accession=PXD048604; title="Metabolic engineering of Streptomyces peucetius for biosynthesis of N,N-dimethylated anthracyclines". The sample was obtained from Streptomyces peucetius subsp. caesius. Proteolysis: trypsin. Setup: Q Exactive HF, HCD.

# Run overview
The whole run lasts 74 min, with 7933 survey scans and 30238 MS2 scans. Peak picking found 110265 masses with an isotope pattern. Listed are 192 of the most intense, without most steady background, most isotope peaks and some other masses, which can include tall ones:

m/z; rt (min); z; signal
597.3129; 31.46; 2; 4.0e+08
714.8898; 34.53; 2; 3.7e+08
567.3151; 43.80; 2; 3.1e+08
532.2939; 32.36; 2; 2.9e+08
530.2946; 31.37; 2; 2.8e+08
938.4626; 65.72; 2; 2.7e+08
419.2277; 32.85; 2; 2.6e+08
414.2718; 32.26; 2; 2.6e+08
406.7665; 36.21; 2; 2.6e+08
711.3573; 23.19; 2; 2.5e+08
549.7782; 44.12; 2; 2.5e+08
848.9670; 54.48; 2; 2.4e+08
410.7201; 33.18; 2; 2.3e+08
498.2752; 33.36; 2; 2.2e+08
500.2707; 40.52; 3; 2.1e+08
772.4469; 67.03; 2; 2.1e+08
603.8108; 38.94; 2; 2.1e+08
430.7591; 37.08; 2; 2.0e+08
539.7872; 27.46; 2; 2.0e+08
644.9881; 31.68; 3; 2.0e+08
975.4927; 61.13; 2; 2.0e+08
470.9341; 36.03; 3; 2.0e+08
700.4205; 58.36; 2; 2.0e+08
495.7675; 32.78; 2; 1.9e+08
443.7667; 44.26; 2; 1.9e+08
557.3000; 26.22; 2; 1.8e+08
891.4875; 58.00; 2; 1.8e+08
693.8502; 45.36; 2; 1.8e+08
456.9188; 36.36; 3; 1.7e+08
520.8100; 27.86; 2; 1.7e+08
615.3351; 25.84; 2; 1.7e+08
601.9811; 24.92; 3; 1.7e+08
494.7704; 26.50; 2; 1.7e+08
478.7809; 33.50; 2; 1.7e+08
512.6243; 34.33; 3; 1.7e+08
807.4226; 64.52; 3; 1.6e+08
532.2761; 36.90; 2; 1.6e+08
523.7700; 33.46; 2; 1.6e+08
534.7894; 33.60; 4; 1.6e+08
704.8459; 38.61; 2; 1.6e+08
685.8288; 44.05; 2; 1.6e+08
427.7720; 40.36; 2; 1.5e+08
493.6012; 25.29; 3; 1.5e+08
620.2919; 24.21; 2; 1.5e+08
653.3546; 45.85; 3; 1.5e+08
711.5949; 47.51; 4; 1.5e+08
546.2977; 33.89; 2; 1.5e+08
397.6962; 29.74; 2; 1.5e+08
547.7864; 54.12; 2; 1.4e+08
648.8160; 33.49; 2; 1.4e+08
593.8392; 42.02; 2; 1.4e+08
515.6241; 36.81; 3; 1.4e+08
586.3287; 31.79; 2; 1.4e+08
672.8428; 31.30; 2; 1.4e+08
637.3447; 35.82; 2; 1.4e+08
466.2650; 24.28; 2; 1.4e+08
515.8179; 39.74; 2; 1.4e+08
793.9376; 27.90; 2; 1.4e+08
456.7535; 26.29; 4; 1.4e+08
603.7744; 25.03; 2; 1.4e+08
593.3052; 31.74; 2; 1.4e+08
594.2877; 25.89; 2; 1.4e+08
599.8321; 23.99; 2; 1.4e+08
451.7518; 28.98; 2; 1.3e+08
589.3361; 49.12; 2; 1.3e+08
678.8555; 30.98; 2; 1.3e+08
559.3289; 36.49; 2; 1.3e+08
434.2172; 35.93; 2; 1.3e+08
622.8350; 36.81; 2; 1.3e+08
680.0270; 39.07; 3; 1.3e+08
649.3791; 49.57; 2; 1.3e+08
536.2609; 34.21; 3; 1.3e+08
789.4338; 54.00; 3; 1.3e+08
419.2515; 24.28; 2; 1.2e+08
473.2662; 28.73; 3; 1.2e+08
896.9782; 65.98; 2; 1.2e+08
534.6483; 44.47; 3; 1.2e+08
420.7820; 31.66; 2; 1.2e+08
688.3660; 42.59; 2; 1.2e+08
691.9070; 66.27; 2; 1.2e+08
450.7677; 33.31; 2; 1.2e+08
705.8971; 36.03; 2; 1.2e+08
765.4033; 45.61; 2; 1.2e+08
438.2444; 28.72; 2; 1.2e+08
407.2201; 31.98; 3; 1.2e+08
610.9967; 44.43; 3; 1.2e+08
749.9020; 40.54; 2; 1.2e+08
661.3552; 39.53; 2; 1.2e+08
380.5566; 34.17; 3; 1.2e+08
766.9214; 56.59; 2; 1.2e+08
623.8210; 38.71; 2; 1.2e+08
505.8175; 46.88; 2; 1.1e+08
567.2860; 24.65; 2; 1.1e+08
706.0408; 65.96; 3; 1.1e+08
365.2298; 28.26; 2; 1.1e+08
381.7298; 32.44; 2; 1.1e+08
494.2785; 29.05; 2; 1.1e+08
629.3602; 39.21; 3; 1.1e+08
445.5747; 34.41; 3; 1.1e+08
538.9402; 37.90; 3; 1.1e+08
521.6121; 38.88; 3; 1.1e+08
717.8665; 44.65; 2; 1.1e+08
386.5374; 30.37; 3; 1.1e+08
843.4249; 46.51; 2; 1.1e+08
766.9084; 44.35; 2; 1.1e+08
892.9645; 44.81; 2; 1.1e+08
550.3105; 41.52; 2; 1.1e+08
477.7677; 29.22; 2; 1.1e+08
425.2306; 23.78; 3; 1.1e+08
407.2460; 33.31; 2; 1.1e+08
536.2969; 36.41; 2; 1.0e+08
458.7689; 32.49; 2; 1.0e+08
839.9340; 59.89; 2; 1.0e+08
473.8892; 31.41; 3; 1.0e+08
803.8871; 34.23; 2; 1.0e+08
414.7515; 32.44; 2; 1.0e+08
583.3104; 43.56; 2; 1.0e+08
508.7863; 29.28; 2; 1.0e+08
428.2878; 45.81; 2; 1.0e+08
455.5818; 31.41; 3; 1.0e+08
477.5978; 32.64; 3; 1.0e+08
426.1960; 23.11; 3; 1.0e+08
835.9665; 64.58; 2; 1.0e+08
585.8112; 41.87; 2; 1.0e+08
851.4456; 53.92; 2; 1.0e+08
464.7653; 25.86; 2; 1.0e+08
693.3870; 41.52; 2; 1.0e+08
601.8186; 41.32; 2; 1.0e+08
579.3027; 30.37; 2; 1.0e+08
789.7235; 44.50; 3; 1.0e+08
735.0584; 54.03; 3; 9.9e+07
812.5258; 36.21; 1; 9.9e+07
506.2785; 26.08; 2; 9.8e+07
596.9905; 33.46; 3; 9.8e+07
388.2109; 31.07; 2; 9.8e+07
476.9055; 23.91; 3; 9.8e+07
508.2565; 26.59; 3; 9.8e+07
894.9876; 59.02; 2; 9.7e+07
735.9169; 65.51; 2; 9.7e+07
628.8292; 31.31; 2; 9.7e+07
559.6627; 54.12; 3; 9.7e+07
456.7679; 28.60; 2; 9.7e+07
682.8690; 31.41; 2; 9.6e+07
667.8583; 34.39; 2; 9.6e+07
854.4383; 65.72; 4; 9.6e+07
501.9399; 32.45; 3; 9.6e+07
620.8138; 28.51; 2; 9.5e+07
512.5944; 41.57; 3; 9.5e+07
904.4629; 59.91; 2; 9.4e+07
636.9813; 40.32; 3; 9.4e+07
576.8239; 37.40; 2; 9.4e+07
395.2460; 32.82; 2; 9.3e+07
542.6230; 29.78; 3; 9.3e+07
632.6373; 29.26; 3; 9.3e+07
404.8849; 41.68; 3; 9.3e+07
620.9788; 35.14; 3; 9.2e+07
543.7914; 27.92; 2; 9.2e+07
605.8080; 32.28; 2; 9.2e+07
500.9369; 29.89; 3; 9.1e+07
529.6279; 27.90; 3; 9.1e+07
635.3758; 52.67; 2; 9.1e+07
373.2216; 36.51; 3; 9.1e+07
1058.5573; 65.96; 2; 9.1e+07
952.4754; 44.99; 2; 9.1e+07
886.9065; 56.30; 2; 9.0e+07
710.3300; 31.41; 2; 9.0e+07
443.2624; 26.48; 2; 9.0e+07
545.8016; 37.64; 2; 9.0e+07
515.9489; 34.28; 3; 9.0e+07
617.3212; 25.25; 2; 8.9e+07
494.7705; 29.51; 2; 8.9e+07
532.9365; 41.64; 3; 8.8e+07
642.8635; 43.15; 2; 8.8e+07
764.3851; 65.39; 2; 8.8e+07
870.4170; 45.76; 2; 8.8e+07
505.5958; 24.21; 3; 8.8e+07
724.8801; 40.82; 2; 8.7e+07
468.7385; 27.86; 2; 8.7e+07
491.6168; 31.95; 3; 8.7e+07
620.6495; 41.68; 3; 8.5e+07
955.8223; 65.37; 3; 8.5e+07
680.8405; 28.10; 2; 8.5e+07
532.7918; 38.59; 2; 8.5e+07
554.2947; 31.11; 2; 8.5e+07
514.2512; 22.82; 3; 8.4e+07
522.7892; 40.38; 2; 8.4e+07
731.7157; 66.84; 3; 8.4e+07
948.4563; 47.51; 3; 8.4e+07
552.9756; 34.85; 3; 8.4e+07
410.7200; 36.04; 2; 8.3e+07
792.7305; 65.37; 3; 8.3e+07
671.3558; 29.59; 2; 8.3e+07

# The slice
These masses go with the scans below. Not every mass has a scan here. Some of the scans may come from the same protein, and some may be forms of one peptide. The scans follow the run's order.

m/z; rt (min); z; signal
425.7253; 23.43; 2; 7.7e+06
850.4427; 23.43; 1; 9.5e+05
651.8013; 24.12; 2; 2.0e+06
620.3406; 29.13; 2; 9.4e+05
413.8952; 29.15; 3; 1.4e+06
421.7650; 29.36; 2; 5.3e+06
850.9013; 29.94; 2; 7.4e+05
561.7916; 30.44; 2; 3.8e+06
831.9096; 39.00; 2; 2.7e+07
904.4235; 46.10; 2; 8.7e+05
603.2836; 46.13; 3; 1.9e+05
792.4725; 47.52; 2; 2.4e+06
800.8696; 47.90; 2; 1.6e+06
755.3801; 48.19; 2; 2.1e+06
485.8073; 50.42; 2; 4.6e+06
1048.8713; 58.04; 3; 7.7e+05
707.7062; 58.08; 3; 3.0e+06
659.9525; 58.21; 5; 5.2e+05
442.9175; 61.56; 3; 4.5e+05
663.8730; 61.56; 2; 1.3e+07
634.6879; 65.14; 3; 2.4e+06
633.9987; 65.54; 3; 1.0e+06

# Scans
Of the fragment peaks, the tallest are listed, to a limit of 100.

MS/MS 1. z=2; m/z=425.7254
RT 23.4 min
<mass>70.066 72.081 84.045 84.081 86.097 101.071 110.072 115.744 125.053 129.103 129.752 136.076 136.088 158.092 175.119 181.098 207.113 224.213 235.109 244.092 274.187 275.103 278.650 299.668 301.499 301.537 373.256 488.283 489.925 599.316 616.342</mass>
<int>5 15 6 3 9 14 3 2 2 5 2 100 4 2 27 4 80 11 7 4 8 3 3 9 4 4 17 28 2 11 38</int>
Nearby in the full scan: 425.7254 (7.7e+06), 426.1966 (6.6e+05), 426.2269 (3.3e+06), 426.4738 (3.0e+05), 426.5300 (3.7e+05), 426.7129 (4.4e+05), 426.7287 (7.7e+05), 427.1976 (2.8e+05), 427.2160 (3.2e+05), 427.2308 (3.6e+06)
Labelled peaks: 175.119 y1; 274.187 y2; 373.256 y3; 488.283 y4; 616.342 y5; 235.109 b2; 158.092 y1-NH3; 599.316 y5-NH3; 299.668 y5-H2O++; 207.113 a2; 244.092 internal QD; 72.081 imm. V; 84.045 imm. Q-NH3; 101.071 imm. Q; 136.076 imm. Y
Rank 1: AYQDVVR (very high, 99%)

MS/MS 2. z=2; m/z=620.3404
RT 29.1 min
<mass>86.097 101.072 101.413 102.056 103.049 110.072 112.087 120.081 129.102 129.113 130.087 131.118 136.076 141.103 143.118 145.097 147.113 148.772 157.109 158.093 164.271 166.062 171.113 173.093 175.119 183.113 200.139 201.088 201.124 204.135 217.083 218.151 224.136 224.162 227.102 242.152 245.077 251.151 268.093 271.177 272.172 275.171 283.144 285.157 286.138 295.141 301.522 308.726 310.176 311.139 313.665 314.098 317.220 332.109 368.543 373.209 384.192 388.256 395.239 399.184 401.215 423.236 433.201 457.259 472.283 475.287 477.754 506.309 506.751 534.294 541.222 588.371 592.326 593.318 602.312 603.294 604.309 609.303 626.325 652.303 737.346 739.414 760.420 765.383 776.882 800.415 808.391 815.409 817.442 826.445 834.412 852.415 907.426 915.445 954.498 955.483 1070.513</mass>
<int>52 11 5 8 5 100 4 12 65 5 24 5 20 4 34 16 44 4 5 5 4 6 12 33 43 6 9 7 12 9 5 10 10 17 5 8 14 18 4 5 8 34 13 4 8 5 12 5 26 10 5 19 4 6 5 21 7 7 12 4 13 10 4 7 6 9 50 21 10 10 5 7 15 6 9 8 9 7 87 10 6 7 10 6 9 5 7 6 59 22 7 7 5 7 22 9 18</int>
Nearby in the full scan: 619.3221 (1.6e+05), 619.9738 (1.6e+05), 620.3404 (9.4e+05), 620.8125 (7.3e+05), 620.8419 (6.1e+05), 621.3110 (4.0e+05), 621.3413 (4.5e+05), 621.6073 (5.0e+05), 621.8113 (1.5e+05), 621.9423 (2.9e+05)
Labelled peaks: 147.113 y1; 218.151 y2; 275.171 y3; 388.256 y4; 475.287 y5; 588.371 y6; 760.420 y8; 817.442 y9; 954.498 y10; 477.754 y10++; 534.294 y11++; 173.093 b2; 423.236 b4; 652.303 b7; 765.383 b8; 852.415 b9; 129.102 y1-H2O; 130.087 y1-NH3; 200.139 y2-H2O; 201.124 y2-NH3; 800.415 y9-NH3; 834.412 b9-H2O; 145.097 a2; 395.239 a4; 242.152 internal IGA; 86.097 imm. L/I; 110.072 imm. H
Rank 1: TALHGGDISIGAK (very high, 99%)
Source protein: Site-2 protease family protein (OGH68_09945, A0ABY6I477)
Probably co-isolated: AVDESIPQPER, 2+, precursor 620.81. Ions: 171.113 b2; 175.119 y1; 286.138 b3; 401.215 y3; 626.325 y5; 739.414 y6; 826.445 y7; 955.483 y8; 1070.513 y9

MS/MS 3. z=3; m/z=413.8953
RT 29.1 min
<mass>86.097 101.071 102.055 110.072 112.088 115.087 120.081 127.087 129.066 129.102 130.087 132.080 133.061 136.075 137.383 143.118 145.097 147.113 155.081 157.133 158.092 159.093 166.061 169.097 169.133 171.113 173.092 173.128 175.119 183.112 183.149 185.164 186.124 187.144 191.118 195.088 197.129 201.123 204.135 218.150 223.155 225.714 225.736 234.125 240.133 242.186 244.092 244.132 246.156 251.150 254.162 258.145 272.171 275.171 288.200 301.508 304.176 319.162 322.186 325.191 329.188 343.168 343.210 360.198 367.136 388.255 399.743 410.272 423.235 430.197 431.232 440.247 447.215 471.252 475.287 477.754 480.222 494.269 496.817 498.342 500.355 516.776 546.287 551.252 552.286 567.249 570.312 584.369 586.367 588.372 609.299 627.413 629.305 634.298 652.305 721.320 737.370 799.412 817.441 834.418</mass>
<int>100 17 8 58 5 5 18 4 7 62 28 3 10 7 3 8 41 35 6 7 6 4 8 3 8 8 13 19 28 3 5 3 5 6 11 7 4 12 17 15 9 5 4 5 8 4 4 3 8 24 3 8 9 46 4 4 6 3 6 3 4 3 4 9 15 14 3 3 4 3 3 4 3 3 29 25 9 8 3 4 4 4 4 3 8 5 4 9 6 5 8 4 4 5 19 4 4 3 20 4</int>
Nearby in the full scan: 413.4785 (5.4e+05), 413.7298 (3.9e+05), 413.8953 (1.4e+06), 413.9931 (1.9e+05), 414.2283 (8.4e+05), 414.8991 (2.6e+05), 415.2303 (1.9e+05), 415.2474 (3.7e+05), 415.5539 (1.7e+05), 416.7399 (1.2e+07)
The same neutral mass as scan 2, in a different charge state and at about the same time. Recurring here: that scan's y1, y2, y3, y4, y5, y6, y9 and y10++.
Labelled peaks: 147.113 y1; 218.150 y2; 275.171 y3; 388.255 y4; 475.287 y5; 588.372 y6; 817.441 y9; 477.754 y10++; 173.092 b2; 423.235 b4; 652.305 b7; 129.102 y1-H2O; 130.087 y1-NH3; 201.123 y2-NH3; 258.145 y3-NH3; 155.081 b2-H2O; 634.298 b7-H2O; 834.418 b9-H2O; 145.097 a2; 101.071 internal GA-CO; 129.066 internal GA; 143.118 internal IG-CO; 171.113 internal IG; 195.088 internal HG; 223.155 internal LH-CO; 251.150 internal LH; 322.186 internal ALH; 367.136 internal HGGD; 86.097 imm. L/I; 110.072 imm. H
Rank 1: TALHGGDISIGAK (very high, 99%)
Source protein: Site-2 protease family protein (OGH68_09945, A0ABY6I477)

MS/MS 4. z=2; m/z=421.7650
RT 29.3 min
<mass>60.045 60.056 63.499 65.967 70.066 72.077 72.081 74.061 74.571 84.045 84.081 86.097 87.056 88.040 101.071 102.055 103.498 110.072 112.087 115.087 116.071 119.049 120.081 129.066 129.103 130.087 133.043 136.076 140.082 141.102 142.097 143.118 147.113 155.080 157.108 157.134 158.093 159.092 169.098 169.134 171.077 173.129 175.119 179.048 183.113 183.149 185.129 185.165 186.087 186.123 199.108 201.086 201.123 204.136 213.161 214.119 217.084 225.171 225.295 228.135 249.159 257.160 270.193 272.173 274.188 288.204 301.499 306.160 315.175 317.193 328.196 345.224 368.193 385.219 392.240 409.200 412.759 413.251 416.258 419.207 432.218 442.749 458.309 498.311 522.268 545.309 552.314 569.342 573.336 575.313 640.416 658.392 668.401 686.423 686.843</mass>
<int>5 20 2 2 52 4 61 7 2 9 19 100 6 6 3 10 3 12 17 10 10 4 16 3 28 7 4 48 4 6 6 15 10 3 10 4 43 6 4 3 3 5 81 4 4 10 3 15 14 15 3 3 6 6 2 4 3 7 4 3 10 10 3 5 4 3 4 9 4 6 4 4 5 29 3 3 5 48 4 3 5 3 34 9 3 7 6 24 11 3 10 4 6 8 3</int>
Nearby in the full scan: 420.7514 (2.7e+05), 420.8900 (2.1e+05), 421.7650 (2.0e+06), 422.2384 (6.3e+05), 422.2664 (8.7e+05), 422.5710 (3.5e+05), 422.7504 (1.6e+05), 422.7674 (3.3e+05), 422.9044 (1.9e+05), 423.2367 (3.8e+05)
Labelled peaks: 175.119 y1; 274.188 y2; 345.224 y3; 458.309 y4; 573.336 y5; 686.423 y6; 270.193 b2; 385.219 b3; 569.342 b5; 157.108 y1-H2O; 158.093 y1-NH3; 257.160 y2-NH3; 328.196 y3-NH3; 368.193 b3-NH3; 552.314 b5-NH3; 412.759 precursor-H2O++; 413.251 precursor-NH3++; 157.134 internal LA-CO; 185.129 internal LA; 72.081 imm. V; 86.097 imm. L/I; 88.040 imm. D; 112.087 imm. R-NH3
Rank 1: RLDLAVR (very high, 99%)
Source protein: Lipid II isoglutaminyl synthase (glutamine-hydrolyzing) subunit MurT (murT, A0ABY6I485)

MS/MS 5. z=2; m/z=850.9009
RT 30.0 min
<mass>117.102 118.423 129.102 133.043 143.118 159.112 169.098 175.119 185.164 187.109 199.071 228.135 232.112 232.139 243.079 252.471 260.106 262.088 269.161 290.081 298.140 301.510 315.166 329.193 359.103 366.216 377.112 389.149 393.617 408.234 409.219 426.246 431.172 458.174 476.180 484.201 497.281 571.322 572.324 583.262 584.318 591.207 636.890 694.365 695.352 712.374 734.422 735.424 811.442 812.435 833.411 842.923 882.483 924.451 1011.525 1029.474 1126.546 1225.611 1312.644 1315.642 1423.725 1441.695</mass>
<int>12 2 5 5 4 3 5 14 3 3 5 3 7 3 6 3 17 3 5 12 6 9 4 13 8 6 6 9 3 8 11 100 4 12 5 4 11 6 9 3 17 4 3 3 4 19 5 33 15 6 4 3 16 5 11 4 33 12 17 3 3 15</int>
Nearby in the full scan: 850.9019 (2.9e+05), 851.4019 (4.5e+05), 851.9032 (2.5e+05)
Labelled peaks: 175.119 y1; 232.139 y2; 329.193 y3; 426.246 y4; 497.281 y5; 584.318 y6; 712.374 y7; 811.442 y8; 882.483 y9; 1011.525 y10; 1126.546 y11; 1225.611 y12; 1312.644 y13; 1441.695 y14; 260.106 b2; 389.149 b3; 476.180 b4; 408.234 y4-H2O; 409.219 y4-NH3; 694.365 y7-H2O; 695.352 y7-NH3; 458.174 b4-H2O; 232.112 a2; 159.112 internal SV-CO; 169.098 internal AP; 187.109 internal SV; 228.135 internal VQ; 262.088 internal C(+57.02)E-CO; 290.081 internal C(+57.02)E; 315.166 internal VQS; 359.103 internal C(+57.02)ES-H2O; 377.112 internal C(+57.02)ES; 133.043 imm. C(cam)
Rank 1: VC(+57.02)ESVDEAVQSAPPGR (very high, 99%)
Source protein: Lipid II isoglutaminyl synthase (glutamine-hydrolyzing) subunit MurT (murT, A0ABY6I485)

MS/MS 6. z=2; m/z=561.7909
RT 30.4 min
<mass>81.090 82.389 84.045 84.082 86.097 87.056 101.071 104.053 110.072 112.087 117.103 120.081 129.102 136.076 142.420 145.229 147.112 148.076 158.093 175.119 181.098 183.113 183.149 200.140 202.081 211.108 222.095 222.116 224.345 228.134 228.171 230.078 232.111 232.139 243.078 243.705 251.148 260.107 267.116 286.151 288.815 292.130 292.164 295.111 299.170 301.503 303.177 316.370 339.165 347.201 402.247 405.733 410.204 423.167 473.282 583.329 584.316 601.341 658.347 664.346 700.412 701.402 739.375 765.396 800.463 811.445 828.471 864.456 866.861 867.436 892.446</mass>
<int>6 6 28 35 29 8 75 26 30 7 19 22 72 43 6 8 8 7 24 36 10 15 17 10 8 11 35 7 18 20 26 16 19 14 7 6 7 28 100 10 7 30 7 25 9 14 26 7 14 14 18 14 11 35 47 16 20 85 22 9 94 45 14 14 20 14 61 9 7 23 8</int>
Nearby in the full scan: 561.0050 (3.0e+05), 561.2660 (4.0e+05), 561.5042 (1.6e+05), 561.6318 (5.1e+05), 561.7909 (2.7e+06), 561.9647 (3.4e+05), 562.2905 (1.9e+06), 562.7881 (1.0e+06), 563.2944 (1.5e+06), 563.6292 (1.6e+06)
Labelled peaks: 175.119 y1; 232.139 y2; 303.177 y3; 402.247 y4; 473.282 y5; 601.341 y6; 700.412 y7; 828.471 y8; 295.111 b2; 423.167 b3; 158.093 y1-NH3; 286.151 y3-NH3; 584.316 y6-NH3; 811.445 y8-NH3; 267.116 a2; 200.140 internal QV-CO; 228.134 internal QV; 292.130 internal YQ; 299.170 internal VQA; 84.045 imm. Q-NH3; 101.071 imm. Q; 104.053 imm. M; 112.087 imm. R-NH3; 136.076 imm. Y
Rank 1: MYQVQAVAGR (very high, 99%)
Source protein: Lipid II isoglutaminyl synthase (glutamine-hydrolyzing) subunit MurT (murT, A0ABY6I485)

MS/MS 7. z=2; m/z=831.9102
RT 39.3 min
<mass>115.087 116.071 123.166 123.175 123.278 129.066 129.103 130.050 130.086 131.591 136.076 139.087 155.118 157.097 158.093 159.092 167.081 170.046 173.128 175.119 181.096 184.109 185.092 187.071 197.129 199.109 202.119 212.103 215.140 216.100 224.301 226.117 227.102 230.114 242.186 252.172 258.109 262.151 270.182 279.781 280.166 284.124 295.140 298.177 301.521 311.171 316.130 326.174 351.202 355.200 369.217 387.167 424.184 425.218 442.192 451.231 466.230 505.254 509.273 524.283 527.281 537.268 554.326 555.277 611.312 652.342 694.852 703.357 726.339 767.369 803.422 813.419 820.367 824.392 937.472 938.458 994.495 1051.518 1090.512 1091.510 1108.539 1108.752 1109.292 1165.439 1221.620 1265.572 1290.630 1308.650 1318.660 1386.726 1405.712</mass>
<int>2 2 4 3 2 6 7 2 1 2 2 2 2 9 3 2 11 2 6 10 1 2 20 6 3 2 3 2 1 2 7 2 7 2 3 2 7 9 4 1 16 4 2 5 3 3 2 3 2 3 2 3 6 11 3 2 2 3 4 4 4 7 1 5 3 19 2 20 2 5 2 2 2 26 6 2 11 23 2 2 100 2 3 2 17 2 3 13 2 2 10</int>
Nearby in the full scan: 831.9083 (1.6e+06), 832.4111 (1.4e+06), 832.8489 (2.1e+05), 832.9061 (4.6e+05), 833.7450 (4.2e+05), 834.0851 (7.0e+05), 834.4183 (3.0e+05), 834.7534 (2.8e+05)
Labelled peaks: nothing assigned
Rank 1: not identified

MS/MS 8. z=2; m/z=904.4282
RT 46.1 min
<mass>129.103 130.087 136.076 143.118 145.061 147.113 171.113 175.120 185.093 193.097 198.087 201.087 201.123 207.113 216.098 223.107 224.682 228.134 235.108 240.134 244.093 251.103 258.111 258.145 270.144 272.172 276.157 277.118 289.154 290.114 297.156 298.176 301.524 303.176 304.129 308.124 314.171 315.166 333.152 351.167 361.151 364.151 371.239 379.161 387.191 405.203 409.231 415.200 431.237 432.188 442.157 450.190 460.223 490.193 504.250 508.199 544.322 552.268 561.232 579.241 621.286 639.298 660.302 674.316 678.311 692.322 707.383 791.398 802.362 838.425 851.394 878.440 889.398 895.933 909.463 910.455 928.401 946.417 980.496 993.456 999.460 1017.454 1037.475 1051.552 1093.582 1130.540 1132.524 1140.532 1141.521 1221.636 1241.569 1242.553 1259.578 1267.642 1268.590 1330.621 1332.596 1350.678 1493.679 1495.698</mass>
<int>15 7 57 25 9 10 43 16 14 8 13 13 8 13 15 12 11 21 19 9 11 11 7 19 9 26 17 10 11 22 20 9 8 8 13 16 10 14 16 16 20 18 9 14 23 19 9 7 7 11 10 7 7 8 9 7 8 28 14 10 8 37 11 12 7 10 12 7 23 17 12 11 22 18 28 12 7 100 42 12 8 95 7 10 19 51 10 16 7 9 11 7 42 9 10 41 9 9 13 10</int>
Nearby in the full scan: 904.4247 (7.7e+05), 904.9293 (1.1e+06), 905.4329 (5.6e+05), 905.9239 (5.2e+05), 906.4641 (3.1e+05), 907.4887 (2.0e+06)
Labelled peaks: 147.113 y1; 276.157 y2; 405.203 y3; 552.268 y4; 639.298 y5; 802.362 y6; 889.398 y7; 946.417 y8; 1017.454 y9; 1130.540 y10; 1259.578 y11; 1330.621 y12; 1493.679 y13; 171.113 b2; 228.134 b3; 315.166 b4; 678.311 b7; 791.398 b8; 129.103 y1-H2O; 130.087 y1-NH3; 258.145 y2-H2O; 387.191 y3-H2O; 621.286 y5-H2O; 928.401 y8-H2O; 1241.569 y11-H2O; 1242.553 y11-NH3; 297.156 b4-H2O; 460.223 b5-H2O; 660.302 b7-H2O; 143.118 a2; 145.061 internal GS; 198.087 internal AGS-H2O; 201.087 internal AE; 207.113 internal YA-CO; 216.098 internal AGS; 223.107 internal SY-CO; 235.108 internal YA; 251.103 internal SY; 277.118 internal FE; 290.114 internal GSY-H2O; 308.124 internal GSY; 314.171 internal AEL; 364.151 internal YAE; 379.161 internal AGSY; 136.076 imm. Y
Rank 1: VAGSYAELAGSYSFEEK (very high, 99%)

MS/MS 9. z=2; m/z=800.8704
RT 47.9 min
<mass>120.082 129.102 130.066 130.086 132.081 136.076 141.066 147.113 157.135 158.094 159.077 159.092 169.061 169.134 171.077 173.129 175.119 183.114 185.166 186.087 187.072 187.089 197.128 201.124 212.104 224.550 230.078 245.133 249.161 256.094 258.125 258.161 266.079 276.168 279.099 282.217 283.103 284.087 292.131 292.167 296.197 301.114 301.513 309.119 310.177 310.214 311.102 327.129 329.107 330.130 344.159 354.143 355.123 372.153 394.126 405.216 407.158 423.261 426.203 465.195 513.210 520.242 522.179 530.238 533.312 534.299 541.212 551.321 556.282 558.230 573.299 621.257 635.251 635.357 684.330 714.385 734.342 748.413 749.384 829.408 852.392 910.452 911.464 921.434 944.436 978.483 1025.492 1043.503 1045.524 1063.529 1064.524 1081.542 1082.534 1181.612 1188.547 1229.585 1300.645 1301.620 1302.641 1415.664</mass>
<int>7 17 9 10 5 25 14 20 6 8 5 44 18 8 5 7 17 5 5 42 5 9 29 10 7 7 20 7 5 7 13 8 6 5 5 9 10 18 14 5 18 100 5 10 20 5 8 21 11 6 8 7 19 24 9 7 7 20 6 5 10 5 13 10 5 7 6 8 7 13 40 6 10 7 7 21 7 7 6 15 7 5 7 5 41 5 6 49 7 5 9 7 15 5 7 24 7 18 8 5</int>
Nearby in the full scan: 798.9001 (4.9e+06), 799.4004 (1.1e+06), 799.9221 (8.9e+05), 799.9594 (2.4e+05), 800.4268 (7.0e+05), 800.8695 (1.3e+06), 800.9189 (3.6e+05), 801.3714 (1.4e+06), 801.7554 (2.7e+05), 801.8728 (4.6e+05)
Labelled peaks: 147.113 y1; 310.177 y2; 423.261 y3; 551.321 y4; 714.385 y5; 829.408 y6; 944.436 y7; 1043.503 y8; 1229.585 y9; 1415.664 y11; 186.087 b2; 301.114 b3; 372.153 b4; 558.230 b5; 129.102 y1-H2O; 130.086 y1-NH3; 292.167 y2-H2O; 533.312 y4-H2O; 534.299 y4-NH3; 1025.492 y8-H2O; 169.061 b2-NH3; 283.103 b3-H2O; 284.087 b3-NH3; 354.143 b4-H2O; 355.123 b4-NH3; 541.212 b5-NH3; 158.094 a2; 344.159 a4; 530.238 a5; 159.077 internal DA-CO; 187.072 internal DA; 230.078 internal ND; 258.125 internal AW; 279.099 internal DY; 292.131 internal YQ; 330.130 internal VDD; 394.126 internal DDY; 405.216 internal YQL; 407.158 internal DYQ; 520.242 internal DYQL; 136.076 imm. Y; 159.092 imm. W; 187.089 b2 isotope
Rank 1: ANDAWVDDYQLYK (very high, 99%)

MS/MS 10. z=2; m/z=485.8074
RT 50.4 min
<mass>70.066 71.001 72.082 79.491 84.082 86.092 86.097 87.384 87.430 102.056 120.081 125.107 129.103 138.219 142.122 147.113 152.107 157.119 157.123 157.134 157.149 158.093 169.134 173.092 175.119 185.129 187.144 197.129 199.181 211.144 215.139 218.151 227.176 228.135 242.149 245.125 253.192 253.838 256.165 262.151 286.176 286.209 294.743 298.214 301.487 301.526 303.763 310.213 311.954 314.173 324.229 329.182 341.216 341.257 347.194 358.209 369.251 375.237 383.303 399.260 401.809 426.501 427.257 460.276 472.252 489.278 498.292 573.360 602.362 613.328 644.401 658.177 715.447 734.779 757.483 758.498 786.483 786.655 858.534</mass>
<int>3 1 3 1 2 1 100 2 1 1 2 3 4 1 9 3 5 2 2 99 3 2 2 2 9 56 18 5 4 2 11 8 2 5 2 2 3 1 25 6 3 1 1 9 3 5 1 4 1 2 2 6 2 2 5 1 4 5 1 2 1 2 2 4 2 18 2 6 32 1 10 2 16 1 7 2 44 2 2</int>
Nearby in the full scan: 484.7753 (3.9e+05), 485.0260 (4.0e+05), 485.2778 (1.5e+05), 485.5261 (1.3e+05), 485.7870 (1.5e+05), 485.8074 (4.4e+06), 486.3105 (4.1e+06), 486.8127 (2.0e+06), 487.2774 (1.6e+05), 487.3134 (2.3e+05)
Labelled peaks: 175.119 y1; 262.151 y2; 375.237 y3; 489.278 y4; 602.362 y5; 715.447 y6; 786.483 y7; 185.129 b2; 256.165 b3; 369.251 b4; 158.093 y1-NH3; 245.125 y2-NH3; 358.209 y3-NH3; 472.252 y4-NH3; 157.134 a2; 341.257 a4; 199.181 internal LL-CO; 227.176 internal LL; 228.135 internal LN; 298.214 internal IAL; 341.216 internal LLN; 86.097 imm. L/I
Rank 1: AIALLNLSR (very high, 99%)
Source protein: Lipid II isoglutaminyl synthase (glutamine-hydrolyzing) subunit MurT (murT, A0ABY6I485)

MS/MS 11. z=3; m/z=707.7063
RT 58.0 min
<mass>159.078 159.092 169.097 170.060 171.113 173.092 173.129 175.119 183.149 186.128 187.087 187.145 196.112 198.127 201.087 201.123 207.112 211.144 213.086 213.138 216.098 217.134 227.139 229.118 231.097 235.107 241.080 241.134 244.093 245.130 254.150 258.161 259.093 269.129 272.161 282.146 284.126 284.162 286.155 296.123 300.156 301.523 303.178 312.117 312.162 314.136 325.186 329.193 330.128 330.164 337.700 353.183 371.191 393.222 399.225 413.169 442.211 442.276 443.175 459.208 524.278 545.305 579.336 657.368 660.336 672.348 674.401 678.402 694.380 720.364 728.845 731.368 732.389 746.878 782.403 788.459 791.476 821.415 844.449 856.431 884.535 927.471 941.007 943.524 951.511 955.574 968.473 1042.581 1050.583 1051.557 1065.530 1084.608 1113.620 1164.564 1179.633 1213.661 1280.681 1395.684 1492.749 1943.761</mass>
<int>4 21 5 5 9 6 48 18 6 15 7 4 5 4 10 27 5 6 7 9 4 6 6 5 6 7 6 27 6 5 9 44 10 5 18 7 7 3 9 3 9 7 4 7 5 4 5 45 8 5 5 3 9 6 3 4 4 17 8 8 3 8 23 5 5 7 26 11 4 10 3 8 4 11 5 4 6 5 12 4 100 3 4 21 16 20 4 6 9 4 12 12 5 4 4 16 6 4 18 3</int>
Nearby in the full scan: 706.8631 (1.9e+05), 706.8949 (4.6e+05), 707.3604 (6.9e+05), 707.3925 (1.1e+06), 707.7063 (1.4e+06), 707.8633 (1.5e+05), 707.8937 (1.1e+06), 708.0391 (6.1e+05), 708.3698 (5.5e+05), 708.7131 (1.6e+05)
Labelled peaks: nothing assigned
Rank 1: unidentified
A peptide near this m/z would explain some peaks: TVEEAPLPALFAR, 2+, precursor 707.39. Ions: 175.119 y1; 201.123 b2; 330.164 b3; 393.222 y3; 459.208 b4; 674.401 y6; 884.535 y8; 955.574 y9; 1084.608 y10; 1213.661 y11

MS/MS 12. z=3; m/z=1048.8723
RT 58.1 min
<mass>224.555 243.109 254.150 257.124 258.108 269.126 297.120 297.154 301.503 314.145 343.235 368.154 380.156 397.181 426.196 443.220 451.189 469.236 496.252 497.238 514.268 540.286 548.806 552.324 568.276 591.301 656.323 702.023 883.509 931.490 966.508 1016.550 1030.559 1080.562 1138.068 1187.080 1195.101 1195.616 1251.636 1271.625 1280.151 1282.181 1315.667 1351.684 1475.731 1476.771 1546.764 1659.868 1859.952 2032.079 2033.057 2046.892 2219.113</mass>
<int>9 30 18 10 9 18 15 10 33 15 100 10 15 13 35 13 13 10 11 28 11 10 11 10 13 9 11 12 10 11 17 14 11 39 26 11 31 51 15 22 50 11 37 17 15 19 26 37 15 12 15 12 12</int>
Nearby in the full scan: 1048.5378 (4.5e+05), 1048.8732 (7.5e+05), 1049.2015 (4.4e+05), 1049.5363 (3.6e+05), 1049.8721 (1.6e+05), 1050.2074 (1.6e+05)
Labelled peaks: 343.235 y3; 1475.731 y13; 1546.764 y14; 1659.868 y15; 1859.952 y17; 2032.079 y19; 1016.550 y19++; 1080.562 y21++; 1138.068 y22++; 1195.101 y23++; 1251.636 y24++; 1280.151 y25++; 1315.667 y26++; 443.220 b5; 514.268 b6; 1271.625 y25-NH3++; 254.150 b3-H2O; 426.196 b5-NH3; 496.252 b6-H2O; 497.238 b6-NH3; 568.276 b7-NH3; 243.109 internal AGN; 257.124 internal NAA; 314.145 internal AGNA
Rank 1: VTAGNAAGLNDGATASIIASEEFARENGLPVK at M+1 (high, 90%)

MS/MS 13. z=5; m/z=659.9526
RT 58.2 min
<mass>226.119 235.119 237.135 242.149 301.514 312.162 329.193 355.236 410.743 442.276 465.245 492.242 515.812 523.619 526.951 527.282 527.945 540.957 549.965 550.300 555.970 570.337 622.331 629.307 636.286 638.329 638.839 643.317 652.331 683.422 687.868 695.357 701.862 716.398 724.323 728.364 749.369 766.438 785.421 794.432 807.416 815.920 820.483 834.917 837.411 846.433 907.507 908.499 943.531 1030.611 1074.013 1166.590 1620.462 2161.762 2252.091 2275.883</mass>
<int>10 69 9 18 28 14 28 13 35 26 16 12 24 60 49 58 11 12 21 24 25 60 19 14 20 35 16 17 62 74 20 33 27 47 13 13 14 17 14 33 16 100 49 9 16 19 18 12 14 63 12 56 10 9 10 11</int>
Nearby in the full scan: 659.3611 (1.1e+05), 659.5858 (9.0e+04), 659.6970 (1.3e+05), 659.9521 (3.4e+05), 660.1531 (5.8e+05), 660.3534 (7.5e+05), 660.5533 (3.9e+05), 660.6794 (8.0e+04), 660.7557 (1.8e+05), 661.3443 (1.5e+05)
Labelled peaks: 329.193 y3; 442.276 y4; 570.337 y5; 683.422 y6; 820.483 y7; 410.743 y7++; 1030.611 y9; 515.812 y9++; 716.398 y13++; 523.619 y14+++; 555.970 y15+++; 695.357 b6; 794.432 b7; 907.507 b8; 1166.590 b11; 652.331 b12++; 701.862 b13++; 815.920 b15++; 312.162 y3-NH3; 237.135 b2-NH3; 643.317 b12-H2O++; 807.416 b15-NH3++; 766.438 a7; 235.119 internal PH; 242.149 internal LQ; 355.236 internal LQL; 465.245 internal DHVI; 636.286 internal PHGSAW; 638.329 internal PAPSWV
Rank 1: RPAPSWVLSGDHVIDPHGSAWPIHLQLPGR (very high, 99%)
Source protein: Lipid II isoglutaminyl synthase (glutamine-hydrolyzing) subunit MurT (murT, A0ABY6I485)

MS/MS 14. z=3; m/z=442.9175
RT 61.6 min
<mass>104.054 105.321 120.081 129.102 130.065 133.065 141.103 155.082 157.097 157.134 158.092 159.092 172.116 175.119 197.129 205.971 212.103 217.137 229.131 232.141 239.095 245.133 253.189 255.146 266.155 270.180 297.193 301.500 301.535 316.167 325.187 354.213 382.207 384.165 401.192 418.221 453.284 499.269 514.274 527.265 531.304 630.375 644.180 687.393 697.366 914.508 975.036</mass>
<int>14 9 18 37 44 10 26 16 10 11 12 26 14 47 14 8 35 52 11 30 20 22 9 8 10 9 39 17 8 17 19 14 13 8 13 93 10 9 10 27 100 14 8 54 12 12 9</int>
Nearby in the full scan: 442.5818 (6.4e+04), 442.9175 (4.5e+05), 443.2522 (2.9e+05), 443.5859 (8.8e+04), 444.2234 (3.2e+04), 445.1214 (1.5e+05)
Labelled peaks: 175.119 y1; 232.141 y2; 418.221 y3; 531.304 y4; 266.155 y4++; 630.375 y5; 687.393 y6; 245.133 b2; 316.167 b3; 527.265 b6; 697.366 b8; 158.092 y1-NH3; 401.192 y3-NH3; 514.274 y4-NH3; 217.137 a2; 499.269 a6; 129.102 internal GV-CO; 155.082 internal PG; 157.097 internal GV; 212.103 internal PGG; 270.180 internal IGV; 325.187 internal PGGI; 382.207 internal PGGIG; 104.054 imm. M; 159.092 imm. W
Rank 1: MLAPGGIGVLWGR (very high, 99%)

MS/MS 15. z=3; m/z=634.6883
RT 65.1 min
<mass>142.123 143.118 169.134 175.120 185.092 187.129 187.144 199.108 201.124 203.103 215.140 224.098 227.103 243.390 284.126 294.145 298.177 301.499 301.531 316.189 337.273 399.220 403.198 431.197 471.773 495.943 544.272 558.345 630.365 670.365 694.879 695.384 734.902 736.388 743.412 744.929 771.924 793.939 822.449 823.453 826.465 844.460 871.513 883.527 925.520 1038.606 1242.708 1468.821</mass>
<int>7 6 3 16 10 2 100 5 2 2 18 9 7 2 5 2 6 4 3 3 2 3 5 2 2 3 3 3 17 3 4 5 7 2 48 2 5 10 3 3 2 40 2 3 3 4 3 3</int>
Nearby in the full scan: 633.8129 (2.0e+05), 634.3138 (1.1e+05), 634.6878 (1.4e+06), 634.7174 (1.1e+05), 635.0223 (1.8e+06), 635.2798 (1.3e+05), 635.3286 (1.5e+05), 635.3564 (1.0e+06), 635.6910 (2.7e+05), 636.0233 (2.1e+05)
Labelled peaks: 175.120 y1; 558.345 y4; 871.513 y7; 471.773 y8++; 630.365 y11++; 694.879 y12++; 743.412 y13++; 793.939 y14++; 844.460 y15++; 215.140 b2; 316.189 b3; 670.365 y5-NH3; 925.520 y8-NH3; 1038.606 y9-NH3; 1242.708 y11-NH3; 734.902 y13-NH3++; 298.177 b3-H2O; 399.220 b4-H2O; 187.144 a2; 185.092 internal TT-H2O; 199.108 internal TP; 203.103 internal TT; 227.103 internal PE; 284.126 internal PEG; 695.384 y12++ isotope
Rank 1: TITTPEGFLAALEQVRR (very high, 99%)

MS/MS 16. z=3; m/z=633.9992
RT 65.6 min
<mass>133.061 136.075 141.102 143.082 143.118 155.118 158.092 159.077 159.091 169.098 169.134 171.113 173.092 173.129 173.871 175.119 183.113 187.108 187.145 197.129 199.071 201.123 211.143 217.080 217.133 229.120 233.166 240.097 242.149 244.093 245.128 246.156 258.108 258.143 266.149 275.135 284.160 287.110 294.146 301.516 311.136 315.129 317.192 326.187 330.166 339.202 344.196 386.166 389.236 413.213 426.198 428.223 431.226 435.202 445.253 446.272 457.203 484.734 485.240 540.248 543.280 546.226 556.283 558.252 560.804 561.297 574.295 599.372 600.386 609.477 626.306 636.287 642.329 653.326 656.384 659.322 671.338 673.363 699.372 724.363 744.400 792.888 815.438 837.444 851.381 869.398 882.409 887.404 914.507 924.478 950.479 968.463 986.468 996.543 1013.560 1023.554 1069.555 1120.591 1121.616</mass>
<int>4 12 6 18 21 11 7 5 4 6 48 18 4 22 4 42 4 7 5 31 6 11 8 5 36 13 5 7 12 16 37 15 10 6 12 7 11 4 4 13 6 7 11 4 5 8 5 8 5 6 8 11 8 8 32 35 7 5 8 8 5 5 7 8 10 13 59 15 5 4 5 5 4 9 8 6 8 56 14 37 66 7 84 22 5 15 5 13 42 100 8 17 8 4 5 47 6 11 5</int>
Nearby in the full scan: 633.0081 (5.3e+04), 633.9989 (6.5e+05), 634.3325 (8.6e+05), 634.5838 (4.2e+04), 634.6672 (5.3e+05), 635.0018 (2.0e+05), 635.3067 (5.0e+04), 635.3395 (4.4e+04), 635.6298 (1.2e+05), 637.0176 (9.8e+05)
Labelled peaks: 175.119 y1; 246.156 y2; 317.192 y3; 445.253 y4; 574.295 y5; 673.363 y6; 744.400 y7; 815.438 y8; 914.507 y9; 143.082 b2; 258.108 b3; 386.166 b4; 457.203 b5; 558.252 b6; 671.338 b7; 887.404 b9; 158.092 y1-NH3; 428.223 y4-NH3; 556.283 y5-H2O; 996.543 y10-NH3; 240.097 b3-H2O; 653.326 b7-H2O; 869.398 b9-H2O; 968.463 b10-H2O; 242.149 internal VAA; 315.129 internal ADQ; 330.166 internal TLD
Rank 1: AADQATLDTVVAAVEQAAR (very high, 99%)

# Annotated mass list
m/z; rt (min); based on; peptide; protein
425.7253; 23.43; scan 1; AYQDVVR; -
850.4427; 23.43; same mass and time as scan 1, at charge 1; AYQDVVR; -
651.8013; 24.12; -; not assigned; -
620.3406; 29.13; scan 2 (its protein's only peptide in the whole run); TALHGGDISIGAK; Site-2 protease family protein (A0ABY6I477) (rests on one peptide)
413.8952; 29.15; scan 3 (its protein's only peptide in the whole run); TALHGGDISIGAK; Site-2 protease family protein (A0ABY6I477) (rests on one peptide)
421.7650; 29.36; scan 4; RLDLAVR; murT
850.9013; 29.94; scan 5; VC(+57.02)ESVDEAVQSAPPGR; murT
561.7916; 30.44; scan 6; MYQVQAVAGR; murT
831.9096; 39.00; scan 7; not assigned; -
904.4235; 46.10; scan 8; VAGSYAELAGSYSFEEK; -
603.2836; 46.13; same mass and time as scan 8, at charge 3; VAGSYAELAGSYSFEEK; -
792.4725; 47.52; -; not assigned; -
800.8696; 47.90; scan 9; ANDAWVDDYQLYK; -
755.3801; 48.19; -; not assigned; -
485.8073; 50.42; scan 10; AIALLNLSR; murT
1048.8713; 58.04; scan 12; VTAGNAAGLNDGATASIIASEEFARENGLPVK at M+1; -
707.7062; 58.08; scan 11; not assigned; -
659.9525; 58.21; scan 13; RPAPSWVLSGDHVIDPHGSAWPIHLQLPGR; murT
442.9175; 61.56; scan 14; MLAPGGIGVLWGR; -
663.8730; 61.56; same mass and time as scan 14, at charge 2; MLAPGGIGVLWGR; -
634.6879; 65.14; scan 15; TITTPEGFLAALEQVRR; -
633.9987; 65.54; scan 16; AADQATLDTVVAAVEQAAR; -

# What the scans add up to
- Scans 4, 5, 6, 10 and 13: 5 peptides of Lipid II isoglutaminyl synthase (glutamine-hydrolyzing) subunit MurT (murT, A0ABY6I485). These scans cover residues 131-139, 224-253, 280-289, 362-368 and 378-393 of its 412 residues.